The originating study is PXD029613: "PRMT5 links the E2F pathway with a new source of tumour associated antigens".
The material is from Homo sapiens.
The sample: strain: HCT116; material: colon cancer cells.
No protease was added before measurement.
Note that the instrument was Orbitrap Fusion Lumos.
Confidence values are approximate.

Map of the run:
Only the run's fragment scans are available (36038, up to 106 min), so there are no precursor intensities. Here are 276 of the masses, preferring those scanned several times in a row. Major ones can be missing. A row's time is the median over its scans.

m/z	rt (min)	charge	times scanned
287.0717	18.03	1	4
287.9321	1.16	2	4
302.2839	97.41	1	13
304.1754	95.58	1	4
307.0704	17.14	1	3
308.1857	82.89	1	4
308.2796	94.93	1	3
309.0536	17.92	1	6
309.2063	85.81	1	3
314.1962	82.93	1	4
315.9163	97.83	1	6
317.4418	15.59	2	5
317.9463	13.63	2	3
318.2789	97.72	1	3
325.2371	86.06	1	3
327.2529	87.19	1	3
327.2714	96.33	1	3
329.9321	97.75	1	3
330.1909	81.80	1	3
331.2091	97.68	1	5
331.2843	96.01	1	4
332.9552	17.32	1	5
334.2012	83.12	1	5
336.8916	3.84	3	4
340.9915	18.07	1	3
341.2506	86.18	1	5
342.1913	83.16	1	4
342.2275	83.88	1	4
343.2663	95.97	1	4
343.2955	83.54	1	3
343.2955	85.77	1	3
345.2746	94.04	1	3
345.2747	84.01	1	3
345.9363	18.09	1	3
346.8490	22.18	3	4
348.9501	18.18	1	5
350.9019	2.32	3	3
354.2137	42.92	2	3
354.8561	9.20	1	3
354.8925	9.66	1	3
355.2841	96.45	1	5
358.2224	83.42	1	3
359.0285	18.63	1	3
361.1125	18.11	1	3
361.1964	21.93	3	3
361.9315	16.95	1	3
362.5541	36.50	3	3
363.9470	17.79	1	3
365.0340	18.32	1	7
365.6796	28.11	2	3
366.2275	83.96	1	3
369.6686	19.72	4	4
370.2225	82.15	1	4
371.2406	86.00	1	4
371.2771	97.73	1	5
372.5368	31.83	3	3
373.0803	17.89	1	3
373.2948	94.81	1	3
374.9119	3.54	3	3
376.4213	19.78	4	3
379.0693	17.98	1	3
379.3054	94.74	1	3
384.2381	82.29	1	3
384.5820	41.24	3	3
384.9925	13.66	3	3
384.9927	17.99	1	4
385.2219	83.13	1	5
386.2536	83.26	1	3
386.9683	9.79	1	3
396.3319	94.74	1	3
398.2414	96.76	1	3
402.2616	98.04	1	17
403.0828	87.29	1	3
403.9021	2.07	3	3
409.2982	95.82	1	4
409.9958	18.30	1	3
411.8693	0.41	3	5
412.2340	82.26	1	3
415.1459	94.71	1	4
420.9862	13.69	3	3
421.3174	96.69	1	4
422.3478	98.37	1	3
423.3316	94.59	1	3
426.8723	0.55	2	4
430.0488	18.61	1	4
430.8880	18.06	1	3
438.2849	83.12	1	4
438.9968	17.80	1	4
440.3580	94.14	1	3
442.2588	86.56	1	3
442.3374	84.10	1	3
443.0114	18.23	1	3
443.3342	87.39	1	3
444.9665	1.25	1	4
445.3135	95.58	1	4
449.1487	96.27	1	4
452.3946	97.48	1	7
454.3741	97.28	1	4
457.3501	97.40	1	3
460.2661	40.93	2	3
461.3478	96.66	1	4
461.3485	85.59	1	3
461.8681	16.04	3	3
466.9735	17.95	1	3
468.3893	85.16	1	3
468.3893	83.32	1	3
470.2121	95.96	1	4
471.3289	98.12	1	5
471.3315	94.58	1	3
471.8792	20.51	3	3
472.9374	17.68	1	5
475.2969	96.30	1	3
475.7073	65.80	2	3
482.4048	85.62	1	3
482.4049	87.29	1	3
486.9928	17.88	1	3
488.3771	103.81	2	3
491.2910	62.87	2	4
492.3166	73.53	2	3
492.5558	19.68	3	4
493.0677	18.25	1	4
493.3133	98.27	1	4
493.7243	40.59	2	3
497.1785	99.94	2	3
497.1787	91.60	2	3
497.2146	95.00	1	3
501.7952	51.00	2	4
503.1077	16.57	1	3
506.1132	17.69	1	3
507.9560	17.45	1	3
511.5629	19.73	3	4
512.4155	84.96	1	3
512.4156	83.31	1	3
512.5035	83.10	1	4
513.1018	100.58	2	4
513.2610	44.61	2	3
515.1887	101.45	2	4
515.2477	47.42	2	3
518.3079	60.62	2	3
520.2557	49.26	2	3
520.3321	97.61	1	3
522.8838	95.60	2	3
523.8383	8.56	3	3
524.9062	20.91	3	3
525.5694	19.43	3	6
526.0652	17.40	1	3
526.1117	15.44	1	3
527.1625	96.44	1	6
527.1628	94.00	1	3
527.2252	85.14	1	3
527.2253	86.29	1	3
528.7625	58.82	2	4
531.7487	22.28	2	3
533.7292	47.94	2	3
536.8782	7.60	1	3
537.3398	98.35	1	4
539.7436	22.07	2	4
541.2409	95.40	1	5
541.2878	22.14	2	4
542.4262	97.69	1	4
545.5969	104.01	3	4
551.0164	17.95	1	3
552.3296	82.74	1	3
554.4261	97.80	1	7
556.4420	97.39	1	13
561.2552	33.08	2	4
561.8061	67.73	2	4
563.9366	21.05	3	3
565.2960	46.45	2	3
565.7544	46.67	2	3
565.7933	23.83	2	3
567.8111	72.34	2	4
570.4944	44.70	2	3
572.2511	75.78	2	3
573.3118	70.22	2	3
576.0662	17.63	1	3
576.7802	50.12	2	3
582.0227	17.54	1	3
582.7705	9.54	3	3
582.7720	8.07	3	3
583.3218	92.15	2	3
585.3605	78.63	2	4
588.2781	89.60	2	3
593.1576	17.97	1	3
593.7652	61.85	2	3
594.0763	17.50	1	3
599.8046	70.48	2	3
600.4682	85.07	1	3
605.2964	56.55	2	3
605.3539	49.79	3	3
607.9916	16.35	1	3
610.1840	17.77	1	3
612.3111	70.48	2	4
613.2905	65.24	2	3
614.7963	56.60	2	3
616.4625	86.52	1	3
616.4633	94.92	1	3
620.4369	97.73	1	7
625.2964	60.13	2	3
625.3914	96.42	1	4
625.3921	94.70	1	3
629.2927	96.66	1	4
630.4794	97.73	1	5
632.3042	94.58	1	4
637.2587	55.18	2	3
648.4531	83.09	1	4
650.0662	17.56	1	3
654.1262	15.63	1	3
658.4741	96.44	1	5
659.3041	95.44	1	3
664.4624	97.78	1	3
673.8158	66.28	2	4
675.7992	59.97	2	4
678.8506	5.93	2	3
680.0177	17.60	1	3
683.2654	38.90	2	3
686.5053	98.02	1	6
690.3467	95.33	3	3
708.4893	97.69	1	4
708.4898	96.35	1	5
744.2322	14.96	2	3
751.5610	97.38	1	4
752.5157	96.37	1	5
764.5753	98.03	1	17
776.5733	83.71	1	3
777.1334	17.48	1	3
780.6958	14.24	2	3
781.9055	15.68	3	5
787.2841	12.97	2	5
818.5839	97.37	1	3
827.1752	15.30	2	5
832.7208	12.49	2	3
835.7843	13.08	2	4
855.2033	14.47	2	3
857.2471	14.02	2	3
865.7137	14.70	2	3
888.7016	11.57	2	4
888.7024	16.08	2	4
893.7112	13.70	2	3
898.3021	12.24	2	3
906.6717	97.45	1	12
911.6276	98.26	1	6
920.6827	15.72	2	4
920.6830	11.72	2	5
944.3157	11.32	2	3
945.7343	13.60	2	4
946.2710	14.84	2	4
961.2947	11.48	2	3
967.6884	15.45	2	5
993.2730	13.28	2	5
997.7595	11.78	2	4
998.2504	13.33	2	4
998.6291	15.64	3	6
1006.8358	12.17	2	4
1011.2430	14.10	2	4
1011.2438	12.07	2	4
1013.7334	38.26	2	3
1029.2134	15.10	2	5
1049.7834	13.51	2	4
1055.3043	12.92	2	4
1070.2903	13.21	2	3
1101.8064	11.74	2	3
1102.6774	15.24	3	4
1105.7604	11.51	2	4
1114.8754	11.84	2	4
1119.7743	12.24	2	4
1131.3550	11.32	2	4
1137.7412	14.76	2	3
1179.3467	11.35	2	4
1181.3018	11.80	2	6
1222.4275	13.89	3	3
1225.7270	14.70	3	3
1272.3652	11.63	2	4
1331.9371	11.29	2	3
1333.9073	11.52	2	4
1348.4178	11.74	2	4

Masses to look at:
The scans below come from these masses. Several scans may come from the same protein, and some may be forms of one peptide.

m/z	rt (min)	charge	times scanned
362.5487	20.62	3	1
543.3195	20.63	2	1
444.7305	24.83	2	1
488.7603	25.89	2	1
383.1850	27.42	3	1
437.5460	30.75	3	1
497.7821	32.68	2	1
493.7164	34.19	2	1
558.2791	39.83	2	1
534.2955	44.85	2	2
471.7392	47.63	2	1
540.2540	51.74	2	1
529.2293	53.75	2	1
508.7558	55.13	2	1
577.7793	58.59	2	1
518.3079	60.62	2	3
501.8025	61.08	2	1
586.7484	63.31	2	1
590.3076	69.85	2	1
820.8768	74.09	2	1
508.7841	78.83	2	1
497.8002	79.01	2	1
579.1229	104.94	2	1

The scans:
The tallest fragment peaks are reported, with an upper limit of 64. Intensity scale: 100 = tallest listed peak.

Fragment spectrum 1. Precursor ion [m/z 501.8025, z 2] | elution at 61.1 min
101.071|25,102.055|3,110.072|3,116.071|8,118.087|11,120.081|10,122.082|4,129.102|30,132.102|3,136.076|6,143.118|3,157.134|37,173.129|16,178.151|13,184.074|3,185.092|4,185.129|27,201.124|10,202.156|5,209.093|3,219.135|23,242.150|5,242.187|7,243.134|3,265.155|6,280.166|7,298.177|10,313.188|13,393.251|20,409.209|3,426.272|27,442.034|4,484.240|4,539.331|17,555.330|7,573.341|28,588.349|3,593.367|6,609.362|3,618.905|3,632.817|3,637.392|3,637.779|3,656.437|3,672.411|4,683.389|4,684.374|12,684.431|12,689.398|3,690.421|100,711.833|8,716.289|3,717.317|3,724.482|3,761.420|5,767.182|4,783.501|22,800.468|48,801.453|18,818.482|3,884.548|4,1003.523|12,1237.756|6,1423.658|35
Explained peaks:
mz,ion
101.071,immonium Q
118.087,y(1)
120.081,immonium F
157.134,a(2)
173.129,int. SI-28
185.092,int. PS
185.129,b(2)
201.124,int. SI
242.150,int. LQ
242.187,int. IK
265.155,y(2)
280.166,int. PSI-18
298.177,int. PSI
313.188,b(3)
393.251,y(3)
426.272,int. PSIK
573.341,int. PSIKF
593.367,y(5)
672.411,y(6)-18
690.421,y(6)
800.468,y(7)-18
801.453,y(7)-17
818.482,y(7)
Putative peptide: ALQPSIKFV (confidence 95%)
Source protein: Integrator complex subunit 2 (INTS2, Q9H0H0)

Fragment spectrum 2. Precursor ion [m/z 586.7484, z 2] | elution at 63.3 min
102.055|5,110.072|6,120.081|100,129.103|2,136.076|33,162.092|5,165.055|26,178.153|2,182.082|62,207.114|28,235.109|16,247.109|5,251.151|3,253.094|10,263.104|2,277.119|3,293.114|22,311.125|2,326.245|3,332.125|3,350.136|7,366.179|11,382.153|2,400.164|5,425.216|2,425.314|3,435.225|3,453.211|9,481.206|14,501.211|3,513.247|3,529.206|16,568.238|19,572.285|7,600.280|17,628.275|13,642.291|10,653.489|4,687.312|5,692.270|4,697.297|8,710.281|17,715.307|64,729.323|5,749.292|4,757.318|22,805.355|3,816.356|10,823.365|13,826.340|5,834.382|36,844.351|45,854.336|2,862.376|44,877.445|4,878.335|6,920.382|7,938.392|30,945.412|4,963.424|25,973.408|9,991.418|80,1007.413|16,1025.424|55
Explained peaks:
mz,ion
102.055,immonium E
110.072,immonium H
120.081,immonium F
136.076,immonium Y
182.082,y(1)
207.114,a(2)
235.109,b(2)
251.151,int. IH
253.094,int. HD
263.104,int. DF
277.119,int. FE
293.114,y(2)-18
311.125,y(2)
332.125,b(3)-18
350.136,b(3)
366.179,int. DIH
400.164,int. HDF
453.211,int. SDIH
481.206,int. DIHD
513.247,int. IHDF
529.206,int. HDFE
572.285,a(5)
600.280,b(5)
687.312,a(6)
692.270,y(5)-18
697.297,b(6)-18
710.281,y(5)
715.307,b(6)
805.355,y(6)-18
823.365,y(6)
834.382,a(7)
862.376,b(7)
920.382,y(7)-18
938.392,y(7)
963.424,a(8)
973.408,b(8)-18
991.418,b(8)
1007.413,y(8)-18
1025.424,y(8)
Putative peptide: FSDIHDFEY (confidence 99%)
Source protein: Phosphoinositide 3-kinase regulatory subunit 4 (PIK3R4, Q99570)

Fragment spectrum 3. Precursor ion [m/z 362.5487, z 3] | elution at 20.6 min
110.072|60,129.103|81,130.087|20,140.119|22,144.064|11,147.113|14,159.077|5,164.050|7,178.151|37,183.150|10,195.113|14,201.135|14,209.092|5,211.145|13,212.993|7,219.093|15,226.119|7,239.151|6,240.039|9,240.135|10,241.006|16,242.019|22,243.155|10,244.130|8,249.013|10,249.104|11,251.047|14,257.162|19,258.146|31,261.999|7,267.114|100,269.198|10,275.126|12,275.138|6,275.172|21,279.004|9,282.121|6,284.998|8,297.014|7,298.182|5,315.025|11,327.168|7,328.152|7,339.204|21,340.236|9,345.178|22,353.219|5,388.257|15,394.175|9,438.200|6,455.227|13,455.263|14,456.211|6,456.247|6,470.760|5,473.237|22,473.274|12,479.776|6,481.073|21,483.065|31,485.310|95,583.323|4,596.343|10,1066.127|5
Explained peaks:
mz,ion
129.103,y(1)-18
130.087,y(1)-17
147.113,y(1)
257.162,y(2)-18
258.146,y(2)-17
275.172,y(2)
327.168,b(3)-18
328.152,b(3)-17
339.204,int. QPL
345.178,b(3)
388.257,y(3)
455.263,b(4)-18
456.247,b(4)-17
470.760,y(8)-17^2
473.237,int. TDKQ
473.274,b(4)
485.310,y(4)
583.323,b(5)-18
596.343,y(5)-17
Putative peptide: KTDKQPLQK (confidence 98%)
Source protein: Leucine--tRNA ligase, cytoplasmic (LARS1, Q9P2J5)

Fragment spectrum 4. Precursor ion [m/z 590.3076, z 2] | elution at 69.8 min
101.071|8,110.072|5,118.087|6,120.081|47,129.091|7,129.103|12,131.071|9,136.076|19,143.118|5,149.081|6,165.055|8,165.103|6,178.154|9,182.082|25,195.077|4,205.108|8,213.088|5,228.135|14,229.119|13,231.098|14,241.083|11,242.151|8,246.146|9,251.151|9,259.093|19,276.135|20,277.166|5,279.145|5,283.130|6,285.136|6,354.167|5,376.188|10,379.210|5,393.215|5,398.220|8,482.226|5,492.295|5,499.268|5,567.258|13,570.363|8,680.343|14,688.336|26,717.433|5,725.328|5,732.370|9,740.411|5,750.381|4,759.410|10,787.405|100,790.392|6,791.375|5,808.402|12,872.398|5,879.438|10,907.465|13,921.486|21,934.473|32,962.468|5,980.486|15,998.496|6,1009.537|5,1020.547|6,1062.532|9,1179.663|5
Explained peaks:
mz,ion
101.071,immonium Q
118.087,y(1)
120.081,immonium F
228.135,y(2)-18
229.119,y(2)-17
246.146,y(2)
376.188,y(3)-17
393.215,y(3)
688.336,b(6)
759.410,a(7)
787.405,b(7)
934.473,b(8)
1062.532,b(9)
Putative peptide: KMLDEAVFQV (confidence 90%)
Source protein: Neuron navigator 1 (NAV1, Q8NEY1)
Apparently also in the isolation window: EELQLHFTY (2+), giving y(1) 182.082, b(2) 259.093, y(2) 283.130, y(4) 567.258, y(5) 680.343, b(6) 750.381, y(6) 808.402, y(7) 921.486, b(8) 998.496

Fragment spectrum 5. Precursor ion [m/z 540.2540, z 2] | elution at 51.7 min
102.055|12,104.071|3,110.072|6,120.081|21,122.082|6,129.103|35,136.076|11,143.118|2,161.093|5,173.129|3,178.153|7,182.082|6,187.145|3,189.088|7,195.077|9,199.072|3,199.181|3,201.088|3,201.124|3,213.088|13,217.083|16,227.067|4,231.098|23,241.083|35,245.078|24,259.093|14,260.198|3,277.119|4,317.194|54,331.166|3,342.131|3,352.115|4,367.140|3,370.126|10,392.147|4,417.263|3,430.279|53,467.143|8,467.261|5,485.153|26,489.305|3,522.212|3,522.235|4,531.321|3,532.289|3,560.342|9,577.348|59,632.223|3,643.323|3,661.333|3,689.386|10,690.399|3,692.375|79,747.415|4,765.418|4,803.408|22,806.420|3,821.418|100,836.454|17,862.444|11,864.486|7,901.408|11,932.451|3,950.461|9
Explained peaks:
mz,ion
102.055,a(1)
120.081,immonium F
161.093,y(2)
217.083,int. ED-28
227.067,int. ED-18
231.098,a(2)
241.083,b(2)-18
245.078,int. ED
259.093,b(2)
317.194,y(3)
370.126,b(3)-18
392.147,int. EDF
417.263,int. FIR
430.279,y(4)
485.153,b(4)-18
532.289,int. DFIR
577.348,y(5)
632.223,b(5)-18
692.375,y(6)
803.408,y(7)-18
821.418,y(7)
901.408,b(7)-18
932.451,y(8)-18
950.461,y(8)
Putative peptide: EEEDFIRAA (confidence 99%)
Source protein: Exocyst complex component 4 (EXOC4, Q96A65)

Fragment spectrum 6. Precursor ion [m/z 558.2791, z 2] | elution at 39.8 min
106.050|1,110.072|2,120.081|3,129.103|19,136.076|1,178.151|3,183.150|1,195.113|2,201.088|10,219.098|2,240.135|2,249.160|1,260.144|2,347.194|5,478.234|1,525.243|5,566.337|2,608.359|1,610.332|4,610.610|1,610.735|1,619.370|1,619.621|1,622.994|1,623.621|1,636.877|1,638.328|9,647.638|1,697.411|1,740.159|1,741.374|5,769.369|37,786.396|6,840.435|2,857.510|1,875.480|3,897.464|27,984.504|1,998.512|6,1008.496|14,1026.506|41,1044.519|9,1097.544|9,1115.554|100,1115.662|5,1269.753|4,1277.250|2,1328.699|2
Explained peaks:
mz,ion
201.088,y(2)-18
219.098,y(2)
260.144,int. MK
347.194,y(3)
478.234,y(4)
525.243,b(4)
610.332,a(5)
638.328,b(5)
741.374,a(6)
769.369,b(6)
875.480,y(7)
897.464,b(7)
998.512,a(8)
1008.496,b(8)-18
1026.506,b(8)
1115.554,p
Putative peptide: (pyro)-QEQRIMKEA (confidence 99%)
Source protein: DDB1- and CUL4-associated factor 13 (DCAF13, Q9NV06)

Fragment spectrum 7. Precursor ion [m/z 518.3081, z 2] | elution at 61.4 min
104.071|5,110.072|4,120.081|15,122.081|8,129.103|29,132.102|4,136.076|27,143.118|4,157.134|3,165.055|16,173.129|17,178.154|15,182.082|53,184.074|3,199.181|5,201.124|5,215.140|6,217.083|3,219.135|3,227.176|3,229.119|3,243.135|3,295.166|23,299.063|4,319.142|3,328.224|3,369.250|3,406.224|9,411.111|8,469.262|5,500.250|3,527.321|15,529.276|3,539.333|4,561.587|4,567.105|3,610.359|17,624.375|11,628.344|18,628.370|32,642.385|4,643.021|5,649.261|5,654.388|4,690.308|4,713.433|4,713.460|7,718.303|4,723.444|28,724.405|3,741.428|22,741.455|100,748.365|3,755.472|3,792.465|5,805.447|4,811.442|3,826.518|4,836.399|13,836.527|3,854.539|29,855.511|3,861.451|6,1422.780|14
Explained peaks:
mz,ion
136.076,immonium Y
173.129,int. VT-28
182.082,y(1)
199.181,int. LI-28
201.124,int. VT
215.140,int. TL
227.176,int. LI
229.119,int. EV
295.166,y(2)
328.224,int. TLI
527.321,b(5)
610.359,b(6)-18
628.370,b(6)
713.460,a(7)
723.444,b(7)-18
741.455,b(7)
836.527,b(8)-18
854.539,b(8)
Putative peptide: KEVAVTLIY (confidence 70%); or LITQATLLY (confidence 30%)
The fragments do not clearly separate these candidates.
Source protein: Condensin complex subunit 1 (NCAPD2, Q15021), if the peptide is right

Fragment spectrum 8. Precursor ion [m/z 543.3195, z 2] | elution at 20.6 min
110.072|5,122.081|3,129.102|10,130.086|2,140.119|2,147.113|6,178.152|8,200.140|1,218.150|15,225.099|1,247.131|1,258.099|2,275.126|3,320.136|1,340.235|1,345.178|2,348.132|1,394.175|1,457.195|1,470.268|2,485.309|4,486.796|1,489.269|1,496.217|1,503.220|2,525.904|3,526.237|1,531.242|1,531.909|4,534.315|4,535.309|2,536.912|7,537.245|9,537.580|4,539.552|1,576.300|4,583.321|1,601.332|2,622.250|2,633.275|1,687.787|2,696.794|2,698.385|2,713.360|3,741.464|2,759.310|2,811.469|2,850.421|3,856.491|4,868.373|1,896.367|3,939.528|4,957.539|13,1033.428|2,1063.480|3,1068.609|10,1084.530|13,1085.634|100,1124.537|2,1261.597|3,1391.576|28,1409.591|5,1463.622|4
The same neutral mass as scan 3, in a different charge state and at about the same time. Shared peaks include that scan's b(3), y(1) and y(4).
Explained peaks:
mz,ion
129.102,y(1)-18
130.086,y(1)-17
147.113,y(1)
345.178,b(3)
470.268,b(8)^2
485.309,y(4)
534.315,p-18^2
583.321,b(5)-18
601.332,b(5)
698.385,b(6)
741.464,y(6)
811.469,b(7)
856.491,y(7)
939.528,b(8)
957.539,y(8)
1085.634,p
Putative peptide: KTDKQPLQK (confidence 90%)
Source protein: Leucine--tRNA ligase, cytoplasmic (LARS1, Q9P2J5)

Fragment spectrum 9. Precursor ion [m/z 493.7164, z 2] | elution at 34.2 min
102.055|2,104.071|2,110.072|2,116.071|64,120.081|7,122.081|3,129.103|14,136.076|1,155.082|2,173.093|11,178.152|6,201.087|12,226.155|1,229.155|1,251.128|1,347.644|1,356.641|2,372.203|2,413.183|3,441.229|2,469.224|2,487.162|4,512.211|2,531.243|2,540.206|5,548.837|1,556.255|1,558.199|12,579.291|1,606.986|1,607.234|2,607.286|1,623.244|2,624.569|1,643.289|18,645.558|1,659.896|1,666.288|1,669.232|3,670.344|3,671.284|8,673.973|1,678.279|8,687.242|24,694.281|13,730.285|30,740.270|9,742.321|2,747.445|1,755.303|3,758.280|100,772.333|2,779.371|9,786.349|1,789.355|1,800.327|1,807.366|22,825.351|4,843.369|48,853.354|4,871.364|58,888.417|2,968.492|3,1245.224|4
Explained peaks:
mz,ion
102.055,immonium E
110.072,immonium H
116.071,y(1)
173.093,a(2)
201.087,b(2)
229.155,y(2)
469.224,int. HM(ox)AI
487.162,int. SDHM(ox)
512.211,a(5)
540.206,b(5)
623.244,b(6)-64
669.232,b(6)-18
687.242,b(6)
694.281,b(7)-64
730.285,a(7)
740.270,b(7)-18
758.280,b(7)
786.349,y(7)
807.366,b(8)-64
843.369,a(8)
853.354,b(8)-18
871.364,b(8)
Putative peptide: AESDHM(ox)AIP (confidence 98%)
Source protein: Germinal-center associated nuclear protein (MCM3AP, O60318)

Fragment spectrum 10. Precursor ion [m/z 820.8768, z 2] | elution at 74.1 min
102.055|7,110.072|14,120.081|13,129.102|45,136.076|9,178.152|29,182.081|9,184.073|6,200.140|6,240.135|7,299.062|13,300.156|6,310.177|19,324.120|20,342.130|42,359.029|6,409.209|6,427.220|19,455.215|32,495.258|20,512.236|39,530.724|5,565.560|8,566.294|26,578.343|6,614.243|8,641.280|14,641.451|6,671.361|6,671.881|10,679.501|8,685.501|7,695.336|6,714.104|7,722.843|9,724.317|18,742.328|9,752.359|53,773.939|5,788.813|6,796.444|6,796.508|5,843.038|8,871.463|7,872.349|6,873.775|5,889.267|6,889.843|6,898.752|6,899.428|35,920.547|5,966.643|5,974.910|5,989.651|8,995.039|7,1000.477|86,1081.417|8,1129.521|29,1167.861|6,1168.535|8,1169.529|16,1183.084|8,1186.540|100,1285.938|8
Explained peaks:
mz,ion
102.055,immonium E
120.081,immonium F
136.076,immonium Y
182.081,y(1)
300.156,int. ELG
310.177,y(2)
324.120,b(3)-18
342.130,b(3)
427.220,a(4)
455.215,b(4)
495.258,y(4)
512.236,b(5)
566.294,y(5)
641.280,b(6)
695.336,y(6)
724.317,b(7)-18
742.328,b(7)
752.359,y(7)
899.428,y(8)
1000.477,y(9)
1129.521,y(10)
1168.535,y(11)-18
1186.540,y(11)
Putative peptide: (pyro)-QTELGETFGEAGQKY (confidence 99%)
Source protein: Mediator of RNA polymerase II transcription subunit 13 (MED13, Q9UHV7)

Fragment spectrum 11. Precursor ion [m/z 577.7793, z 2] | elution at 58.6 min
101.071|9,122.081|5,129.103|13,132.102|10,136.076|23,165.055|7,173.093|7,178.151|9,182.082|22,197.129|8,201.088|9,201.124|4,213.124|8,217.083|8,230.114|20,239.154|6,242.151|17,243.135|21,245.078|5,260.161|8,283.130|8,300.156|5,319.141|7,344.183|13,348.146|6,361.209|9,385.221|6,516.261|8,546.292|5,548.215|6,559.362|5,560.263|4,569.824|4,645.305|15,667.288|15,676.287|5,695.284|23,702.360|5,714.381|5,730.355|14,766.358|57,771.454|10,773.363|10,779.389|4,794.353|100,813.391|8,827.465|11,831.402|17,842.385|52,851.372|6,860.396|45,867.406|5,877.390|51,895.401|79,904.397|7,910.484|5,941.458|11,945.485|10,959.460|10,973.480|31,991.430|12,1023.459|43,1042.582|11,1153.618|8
Explained peaks:
mz,ion
101.071,immonium Q
132.102,y(1)
217.083,a(2)
242.151,y(2)-18
243.135,y(2)-17
245.078,b(2)
260.161,y(2)
344.183,y(3)-17
348.146,b(5)^2
361.209,y(3)
548.215,b(4)
667.288,a(5)
695.284,b(5)
730.355,b(6)-64
766.358,a(6)
794.353,b(6)
831.402,b(7)-64
867.406,a(7)
877.390,b(7)-18
895.401,b(7)
910.484,y(7)
959.460,b(8)-64
1023.459,b(8)
Putative peptide: DEM(ox)RFVTQI (confidence 99%)
Source protein: Protein Jumonji (JARID2, Q92833)

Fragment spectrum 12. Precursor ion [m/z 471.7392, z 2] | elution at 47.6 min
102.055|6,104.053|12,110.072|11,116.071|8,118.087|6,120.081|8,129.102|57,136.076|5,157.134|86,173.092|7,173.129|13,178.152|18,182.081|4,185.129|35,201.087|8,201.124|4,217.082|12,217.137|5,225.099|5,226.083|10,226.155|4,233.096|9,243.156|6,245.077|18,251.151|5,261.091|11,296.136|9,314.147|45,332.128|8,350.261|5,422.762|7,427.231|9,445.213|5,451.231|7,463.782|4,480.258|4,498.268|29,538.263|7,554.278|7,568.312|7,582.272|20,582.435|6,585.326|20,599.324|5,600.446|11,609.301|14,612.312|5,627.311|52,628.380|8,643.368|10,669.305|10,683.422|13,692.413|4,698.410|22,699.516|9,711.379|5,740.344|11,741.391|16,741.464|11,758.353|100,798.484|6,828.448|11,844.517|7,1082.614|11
Explained peaks:
mz,ion
102.055,immonium E
104.053,immonium M
110.072,immonium H
157.134,a(2)
173.092,int. EA-28
185.129,b(2)
201.087,int. EA
225.099,int. HS
233.096,int. ME-28
251.151,int. IH
261.091,int. ME
296.136,y(3)-18
314.147,y(3)
332.128,int. MEA
427.231,y(4)
445.213,b(4)
451.231,int. EAIH
480.258,y(5)-18
498.268,y(5)
609.301,y(6)-18
627.311,y(6)
740.344,y(7)-18
758.353,y(7)
Putative peptide: ALMEAIHSA (confidence 99%)
Source protein: Protein cordon-bleu (COBL, O75128)

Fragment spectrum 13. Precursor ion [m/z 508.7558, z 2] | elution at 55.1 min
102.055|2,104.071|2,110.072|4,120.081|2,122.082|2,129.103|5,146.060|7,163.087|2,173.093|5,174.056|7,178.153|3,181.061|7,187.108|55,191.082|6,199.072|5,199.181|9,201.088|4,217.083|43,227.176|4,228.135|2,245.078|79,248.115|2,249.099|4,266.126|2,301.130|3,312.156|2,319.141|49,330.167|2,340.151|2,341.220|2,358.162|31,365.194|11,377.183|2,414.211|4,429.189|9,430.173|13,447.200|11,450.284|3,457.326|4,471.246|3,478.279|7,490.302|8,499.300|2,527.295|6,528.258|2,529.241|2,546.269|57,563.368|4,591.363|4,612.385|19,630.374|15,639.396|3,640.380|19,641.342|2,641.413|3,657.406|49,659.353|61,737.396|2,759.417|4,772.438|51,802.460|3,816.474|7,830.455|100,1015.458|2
Explained peaks:
mz,ion
102.055,immonium E
110.072,immonium H
199.181,int. LI-28
217.083,a(2)
227.176,int. LI
228.135,int. VQ
245.078,b(2)
266.126,int. QH
301.130,y(2)-18
319.141,y(2)
330.167,a(3)
340.151,b(3)-18
341.220,int. IVQ
358.162,b(3)
365.194,int. VQH
429.189,y(3)-18
430.173,y(3)-17
447.200,y(3)
471.246,b(4)
478.279,int. IVQH
528.258,y(4)-18
529.241,y(4)-17
546.269,y(4)
659.353,y(5)
772.438,y(6)
Putative peptide: DELIVQHY (confidence 99%)
Source protein: Exocyst complex component 4 (EXOC4, Q96A65)

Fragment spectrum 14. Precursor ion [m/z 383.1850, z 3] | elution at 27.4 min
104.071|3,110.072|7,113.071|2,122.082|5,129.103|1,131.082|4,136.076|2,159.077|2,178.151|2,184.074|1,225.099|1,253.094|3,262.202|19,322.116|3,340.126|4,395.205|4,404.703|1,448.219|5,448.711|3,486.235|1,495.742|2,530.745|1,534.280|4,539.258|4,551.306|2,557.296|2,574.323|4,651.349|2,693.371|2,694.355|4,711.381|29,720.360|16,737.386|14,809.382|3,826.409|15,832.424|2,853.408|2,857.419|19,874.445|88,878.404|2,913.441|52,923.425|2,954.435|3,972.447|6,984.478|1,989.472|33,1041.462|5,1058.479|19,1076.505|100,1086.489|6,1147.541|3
Explained peaks:
mz,ion
110.072,immonium H
131.082,a(2)
136.076,immonium Y
159.077,b(2)
225.099,int. DH-28
253.094,int. DH
322.116,int. SDH-18
340.126,int. SDH
395.205,y(3)
486.235,y(7)-18^2
534.280,y(4)-17
551.306,y(4)
720.360,y(5)-17
737.386,y(5)
857.419,y(6)-17
874.445,y(6)
972.447,y(7)-17
989.472,y(7)
1076.505,y(8)
1147.541,p
Putative peptide: ASDHWRGRY (confidence 99%)
Source protein: Solute carrier family 45 member 3 (SLC45A3, Q96JT2)

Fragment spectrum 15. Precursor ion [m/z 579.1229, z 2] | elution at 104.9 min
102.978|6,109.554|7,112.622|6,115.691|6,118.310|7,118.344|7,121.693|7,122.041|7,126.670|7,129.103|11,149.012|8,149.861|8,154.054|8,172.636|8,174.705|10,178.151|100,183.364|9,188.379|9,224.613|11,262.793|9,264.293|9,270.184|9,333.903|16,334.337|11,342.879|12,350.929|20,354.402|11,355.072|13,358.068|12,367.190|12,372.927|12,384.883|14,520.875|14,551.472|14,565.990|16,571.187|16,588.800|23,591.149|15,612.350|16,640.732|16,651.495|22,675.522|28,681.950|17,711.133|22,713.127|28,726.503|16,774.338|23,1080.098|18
Explained peaks: -
Putative peptide: unassigned

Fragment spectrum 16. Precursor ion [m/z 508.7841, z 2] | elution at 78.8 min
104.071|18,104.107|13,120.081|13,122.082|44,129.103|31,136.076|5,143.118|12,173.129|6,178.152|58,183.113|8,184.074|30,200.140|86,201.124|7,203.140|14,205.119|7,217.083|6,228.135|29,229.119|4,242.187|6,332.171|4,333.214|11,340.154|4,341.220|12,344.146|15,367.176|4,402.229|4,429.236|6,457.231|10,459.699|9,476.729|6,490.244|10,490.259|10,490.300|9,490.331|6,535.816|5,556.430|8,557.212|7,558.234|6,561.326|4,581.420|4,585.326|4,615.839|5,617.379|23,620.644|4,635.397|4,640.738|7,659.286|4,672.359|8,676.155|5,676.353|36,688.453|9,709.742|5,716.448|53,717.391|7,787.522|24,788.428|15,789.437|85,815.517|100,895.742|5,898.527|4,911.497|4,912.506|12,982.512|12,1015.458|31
Explained peaks:
mz,ion
200.140,a(2)
205.119,y(2)
228.135,b(2)
333.214,y(3)
341.220,b(3)
344.146,int. LDD
457.231,int. LLDD
561.326,y(5)
676.353,y(6)
789.437,y(7)
Putative peptide: NLLDDLKSV (confidence 55%); or NLLDVEKVS (confidence 35%)
The fragments do not clearly separate these candidates.
Source protein: 26S proteasome non-ATPase regulatory subunit 5 (PSMD5, Q16401), if the peptide is right

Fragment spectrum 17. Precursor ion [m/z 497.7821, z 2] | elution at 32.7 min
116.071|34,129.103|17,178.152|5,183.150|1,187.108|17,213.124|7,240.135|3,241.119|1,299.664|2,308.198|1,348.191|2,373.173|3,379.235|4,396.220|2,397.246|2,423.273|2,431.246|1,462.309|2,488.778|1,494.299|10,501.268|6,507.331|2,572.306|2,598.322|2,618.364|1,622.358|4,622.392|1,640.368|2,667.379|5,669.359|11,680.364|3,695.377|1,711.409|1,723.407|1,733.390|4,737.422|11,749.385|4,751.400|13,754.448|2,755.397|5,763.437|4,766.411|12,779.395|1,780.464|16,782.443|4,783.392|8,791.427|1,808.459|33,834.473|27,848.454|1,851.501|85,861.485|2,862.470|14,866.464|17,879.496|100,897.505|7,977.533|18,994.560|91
Explained peaks:
mz,ion
116.071,y(1)
187.108,y(2)
240.135,b(2)-18
241.119,b(2)-17
299.664,b(5)^2
308.198,int. PPL
348.191,b(6)^2
373.173,b(3)
379.235,y(4)-18
396.220,b(7)-17^2
397.246,y(4)
431.246,b(8)-18^2
488.778,p-18^2
494.299,y(5)
501.268,b(4)
598.322,b(5)
622.392,y(6)
667.379,a(6)
695.377,b(6)
737.422,y(7)
780.464,a(7)
791.427,b(7)-17
808.459,b(7)
848.454,y(8)-18
851.501,a(8)
861.485,b(8)-18
862.470,b(8)-17
866.464,y(8)
879.496,b(8)
994.560,p
Putative peptide: KEDKPPLAP (confidence 99%)
Source protein: Ataxin-2-like protein (ATXN2L, Q8WWM7)

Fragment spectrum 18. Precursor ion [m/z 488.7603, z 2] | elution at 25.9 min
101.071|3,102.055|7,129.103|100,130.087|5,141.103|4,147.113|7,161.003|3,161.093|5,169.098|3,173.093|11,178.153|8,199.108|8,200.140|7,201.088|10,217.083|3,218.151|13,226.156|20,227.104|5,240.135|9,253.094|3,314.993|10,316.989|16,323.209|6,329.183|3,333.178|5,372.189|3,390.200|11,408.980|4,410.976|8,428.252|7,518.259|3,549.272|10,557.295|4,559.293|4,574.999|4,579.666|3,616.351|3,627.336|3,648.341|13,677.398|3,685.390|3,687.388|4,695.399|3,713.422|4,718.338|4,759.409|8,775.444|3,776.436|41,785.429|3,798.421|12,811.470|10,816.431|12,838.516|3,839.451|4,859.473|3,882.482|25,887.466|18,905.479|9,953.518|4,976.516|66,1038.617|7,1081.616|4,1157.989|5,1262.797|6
Explained peaks:
mz,ion
102.055,immonium E
161.093,y(2)
173.093,a(2)
201.088,b(2)
329.183,b(3)
428.252,b(4)
549.272,y(5)
557.295,b(5)
648.341,y(6)
685.390,b(6)
759.409,y(7)-17
776.436,y(7)
798.421,b(7)-18
816.431,b(7)
859.473,a(8)
887.466,b(8)
905.479,y(8)
976.516,p
Putative peptide: AEKVEKMAA (confidence 99%)
Source protein: Zinc finger protein 638 (ZNF638, Q14966)

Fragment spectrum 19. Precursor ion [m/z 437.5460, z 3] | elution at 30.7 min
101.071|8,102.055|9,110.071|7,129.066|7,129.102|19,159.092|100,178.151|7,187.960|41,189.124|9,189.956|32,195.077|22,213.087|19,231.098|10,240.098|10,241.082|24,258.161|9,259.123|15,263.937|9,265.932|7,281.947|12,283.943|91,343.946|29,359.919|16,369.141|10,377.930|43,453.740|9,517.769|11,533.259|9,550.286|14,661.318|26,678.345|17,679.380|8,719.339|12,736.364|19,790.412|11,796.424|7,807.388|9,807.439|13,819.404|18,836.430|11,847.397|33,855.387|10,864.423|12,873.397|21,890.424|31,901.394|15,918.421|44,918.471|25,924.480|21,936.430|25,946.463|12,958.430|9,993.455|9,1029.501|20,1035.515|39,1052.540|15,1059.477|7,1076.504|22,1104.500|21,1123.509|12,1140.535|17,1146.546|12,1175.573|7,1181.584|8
Explained peaks:
mz,ion
101.071,immonium Q
102.055,a(1)
110.071,immonium H
159.092,immonium W
189.124,y(2)
231.098,a(2)
241.082,b(2)-18
369.141,b(3)-18
550.286,int. QQRH
796.424,y(6)
918.421,b(7)-18
924.480,y(7)
936.430,b(7)
1035.515,y(8)-17
1052.540,y(8)
1104.500,b(8)-18
1181.584,y(9)
Putative peptide: EEQQQRHWVA (confidence 99%)
Source protein: Interferon regulatory factor 2-binding protein 1 (IRF2BP1, Q8IU81)

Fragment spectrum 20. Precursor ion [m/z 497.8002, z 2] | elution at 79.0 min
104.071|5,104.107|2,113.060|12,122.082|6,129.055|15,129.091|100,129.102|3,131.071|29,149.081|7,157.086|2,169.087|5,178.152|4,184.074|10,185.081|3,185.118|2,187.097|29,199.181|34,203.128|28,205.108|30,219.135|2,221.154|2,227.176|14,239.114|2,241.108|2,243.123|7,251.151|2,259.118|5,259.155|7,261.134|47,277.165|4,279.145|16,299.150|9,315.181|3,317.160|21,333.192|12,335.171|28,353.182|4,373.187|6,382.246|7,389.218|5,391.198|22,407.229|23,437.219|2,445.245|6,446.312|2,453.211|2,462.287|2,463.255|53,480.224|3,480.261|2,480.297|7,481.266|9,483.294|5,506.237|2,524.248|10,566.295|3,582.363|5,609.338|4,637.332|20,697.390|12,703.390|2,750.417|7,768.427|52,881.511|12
Explained peaks:
mz,ion
199.181,a(2)
227.176,b(2)
382.246,y(3)
483.294,y(4)
582.363,y(5)
697.390,y(6)
750.417,b(7)
768.427,y(7)
881.511,y(8)
Putative peptide: LLADVTHLL (confidence 99%)
Source protein: Protein zyg-11 homolog B (ZYG11B, Q9C0D3)

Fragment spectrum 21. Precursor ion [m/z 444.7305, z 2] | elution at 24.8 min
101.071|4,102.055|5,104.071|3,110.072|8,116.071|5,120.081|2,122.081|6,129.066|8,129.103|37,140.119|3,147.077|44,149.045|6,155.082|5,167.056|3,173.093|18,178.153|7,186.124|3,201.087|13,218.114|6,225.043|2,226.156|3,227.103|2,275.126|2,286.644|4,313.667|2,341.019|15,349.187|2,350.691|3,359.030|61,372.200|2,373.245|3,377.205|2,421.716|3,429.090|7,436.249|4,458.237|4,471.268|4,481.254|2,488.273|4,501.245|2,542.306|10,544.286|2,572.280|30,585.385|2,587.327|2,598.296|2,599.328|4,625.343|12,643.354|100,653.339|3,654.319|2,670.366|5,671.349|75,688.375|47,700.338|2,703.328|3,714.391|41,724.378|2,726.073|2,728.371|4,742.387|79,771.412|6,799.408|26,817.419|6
Explained peaks:
mz,ion
102.055,immonium E
129.066,y(2)-18
147.077,y(2)
173.093,a(2)
201.087,b(2)
218.114,y(3)
286.644,b(5)^2
372.200,int. TRN
458.237,b(4)
471.268,int. TRNV
501.245,int. ETRN
544.286,a(5)
572.280,b(5)
587.327,y(6)
643.354,a(6)
653.339,b(6)-18
654.319,b(6)-17
670.366,y(7)-18
671.349,b(6)
688.375,y(7)
714.391,a(7)
724.378,b(7)-18
742.387,b(7)
771.412,a(8)
799.408,b(8)
817.419,y(8)
Putative peptide: AETRNVAGA (confidence 99%)
Source protein: tRNA (guanine-N(7)-)-methyltransferase (METTL1, Q9UBP6)

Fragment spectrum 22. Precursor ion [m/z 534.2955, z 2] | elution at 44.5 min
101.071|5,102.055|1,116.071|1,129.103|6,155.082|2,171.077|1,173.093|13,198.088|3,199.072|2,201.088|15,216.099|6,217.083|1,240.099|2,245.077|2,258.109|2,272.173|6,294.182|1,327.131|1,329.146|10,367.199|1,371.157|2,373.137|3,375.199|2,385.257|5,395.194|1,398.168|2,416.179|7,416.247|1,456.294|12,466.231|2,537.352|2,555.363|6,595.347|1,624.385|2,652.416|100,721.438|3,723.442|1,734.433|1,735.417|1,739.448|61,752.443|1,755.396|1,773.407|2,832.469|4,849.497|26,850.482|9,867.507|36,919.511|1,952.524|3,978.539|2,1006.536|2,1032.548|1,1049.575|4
Explained peaks:
mz,ion
101.071,a(1)
102.055,immonium E
116.071,y(1)
173.093,int. AE-28
199.072,int. ES-18
201.088,int. AE
217.083,int. ES
272.173,y(2)
329.146,b(3)
385.257,y(3)
398.168,b(4)-18
416.179,b(4)
537.352,int. PLGIR
555.363,y(5)
652.416,y(6)
721.438,y(7)-18
739.448,y(7)
850.482,y(8)-18
952.524,b(9)
Putative peptide: QAESPLGIRP (confidence 99%)
Source protein: Leucine--tRNA ligase, cytoplasmic (LARS1, Q9P2J5)

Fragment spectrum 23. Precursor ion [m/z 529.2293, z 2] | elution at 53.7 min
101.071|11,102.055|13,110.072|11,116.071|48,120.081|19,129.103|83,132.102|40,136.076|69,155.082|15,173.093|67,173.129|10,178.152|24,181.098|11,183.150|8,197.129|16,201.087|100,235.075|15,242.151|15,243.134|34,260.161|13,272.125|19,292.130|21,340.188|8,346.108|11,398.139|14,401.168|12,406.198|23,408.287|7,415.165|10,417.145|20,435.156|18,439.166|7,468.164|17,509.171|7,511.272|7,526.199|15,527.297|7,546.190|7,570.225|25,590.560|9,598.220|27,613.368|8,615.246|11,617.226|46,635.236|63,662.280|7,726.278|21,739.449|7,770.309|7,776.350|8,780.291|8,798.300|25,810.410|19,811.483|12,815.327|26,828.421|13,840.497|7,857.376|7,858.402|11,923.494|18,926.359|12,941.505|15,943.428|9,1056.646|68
Explained peaks:
mz,ion
101.071,immonium Q
102.055,immonium E
132.102,y(1)
136.076,immonium Y
173.093,a(2)
201.087,b(2)
235.075,int. SM(ox)
242.151,y(2)-18
243.134,y(2)-17
260.161,y(2)
272.125,b(3)
292.130,int. YQ
398.139,int. SM(ox)Y
401.168,b(4)
406.198,y(3)-17
435.156,int. AESM(ox)
439.166,int. M(ox)YQ
526.199,int. SM(ox)YQ
617.226,b(6)-18
635.236,b(6)
770.309,a(7)
780.291,b(7)-18
798.300,b(7)
857.376,y(7)
926.359,b(8)
Putative peptide: AEAESM(ox)YQI (confidence 99%)
Source protein: Keratin, type II cytoskeletal 8 (KRT8, P05787) (or a close relative)

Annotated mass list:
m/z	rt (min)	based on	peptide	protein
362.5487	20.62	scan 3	KTDKQPLQK	LARS1
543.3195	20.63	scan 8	KTDKQPLQK	LARS1
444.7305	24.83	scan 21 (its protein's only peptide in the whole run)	AETRNVAGA	METTL1 (rests on one peptide)
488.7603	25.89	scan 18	AEKVEKMAA	ZNF638
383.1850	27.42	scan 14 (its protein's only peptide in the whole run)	ASDHWRGRY	SLC45A3 (rests on one peptide)
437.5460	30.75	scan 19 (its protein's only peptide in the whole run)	EEQQQRHWVA	IRF2BP1 (rests on one peptide)
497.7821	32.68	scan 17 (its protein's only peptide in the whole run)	KEDKPPLAP	ATXN2L (rests on one peptide)
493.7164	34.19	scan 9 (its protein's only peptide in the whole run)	AESDHM(ox)AIP	MCM3AP (rests on one peptide)
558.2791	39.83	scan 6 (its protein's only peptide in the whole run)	(pyro)-QEQRIMKEA	DCAF13 (rests on one peptide)
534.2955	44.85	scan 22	QAESPLGIRP	LARS1
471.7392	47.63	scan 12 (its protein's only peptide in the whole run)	ALMEAIHSA	COBL (rests on one peptide)
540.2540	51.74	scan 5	EEEDFIRAA	EXOC4
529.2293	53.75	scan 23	AEAESM(ox)YQI	KRT8 (or a close relative)
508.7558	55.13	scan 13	DELIVQHY	EXOC4
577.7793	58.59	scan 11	DEM(ox)RFVTQI	JARID2
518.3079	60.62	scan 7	KEVAVTLIY (uncertain)	NCAPD2, if the peptide is right
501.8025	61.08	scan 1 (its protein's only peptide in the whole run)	ALQPSIKFV	INTS2 (rests on one peptide)
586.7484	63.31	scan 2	FSDIHDFEY	PIK3R4
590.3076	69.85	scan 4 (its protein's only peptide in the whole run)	KMLDEAVFQV	NAV1 (rests on one peptide)
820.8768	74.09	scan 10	(pyro)-QTELGETFGEAGQKY	MED13
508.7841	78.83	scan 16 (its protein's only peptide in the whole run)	NLLDDLKSV (uncertain)	PSMD5, if the peptide is right (rests on one peptide)
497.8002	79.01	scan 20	LLADVTHLL	ZYG11B
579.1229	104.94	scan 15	not assigned	-

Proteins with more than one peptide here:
- Scans 3, 8 and 22: 2 peptides of Leucine--tRNA ligase, cytoplasmic (LARS1, Q9P2J5). These scans cover residues 618-627 and 924-932 of its 1176 residues.
- Scans 5 and 13: 2 peptides of Exocyst complex component 4 (EXOC4, Q96A65). These scans cover residues 59-66 and 670-678 of its 974 residues.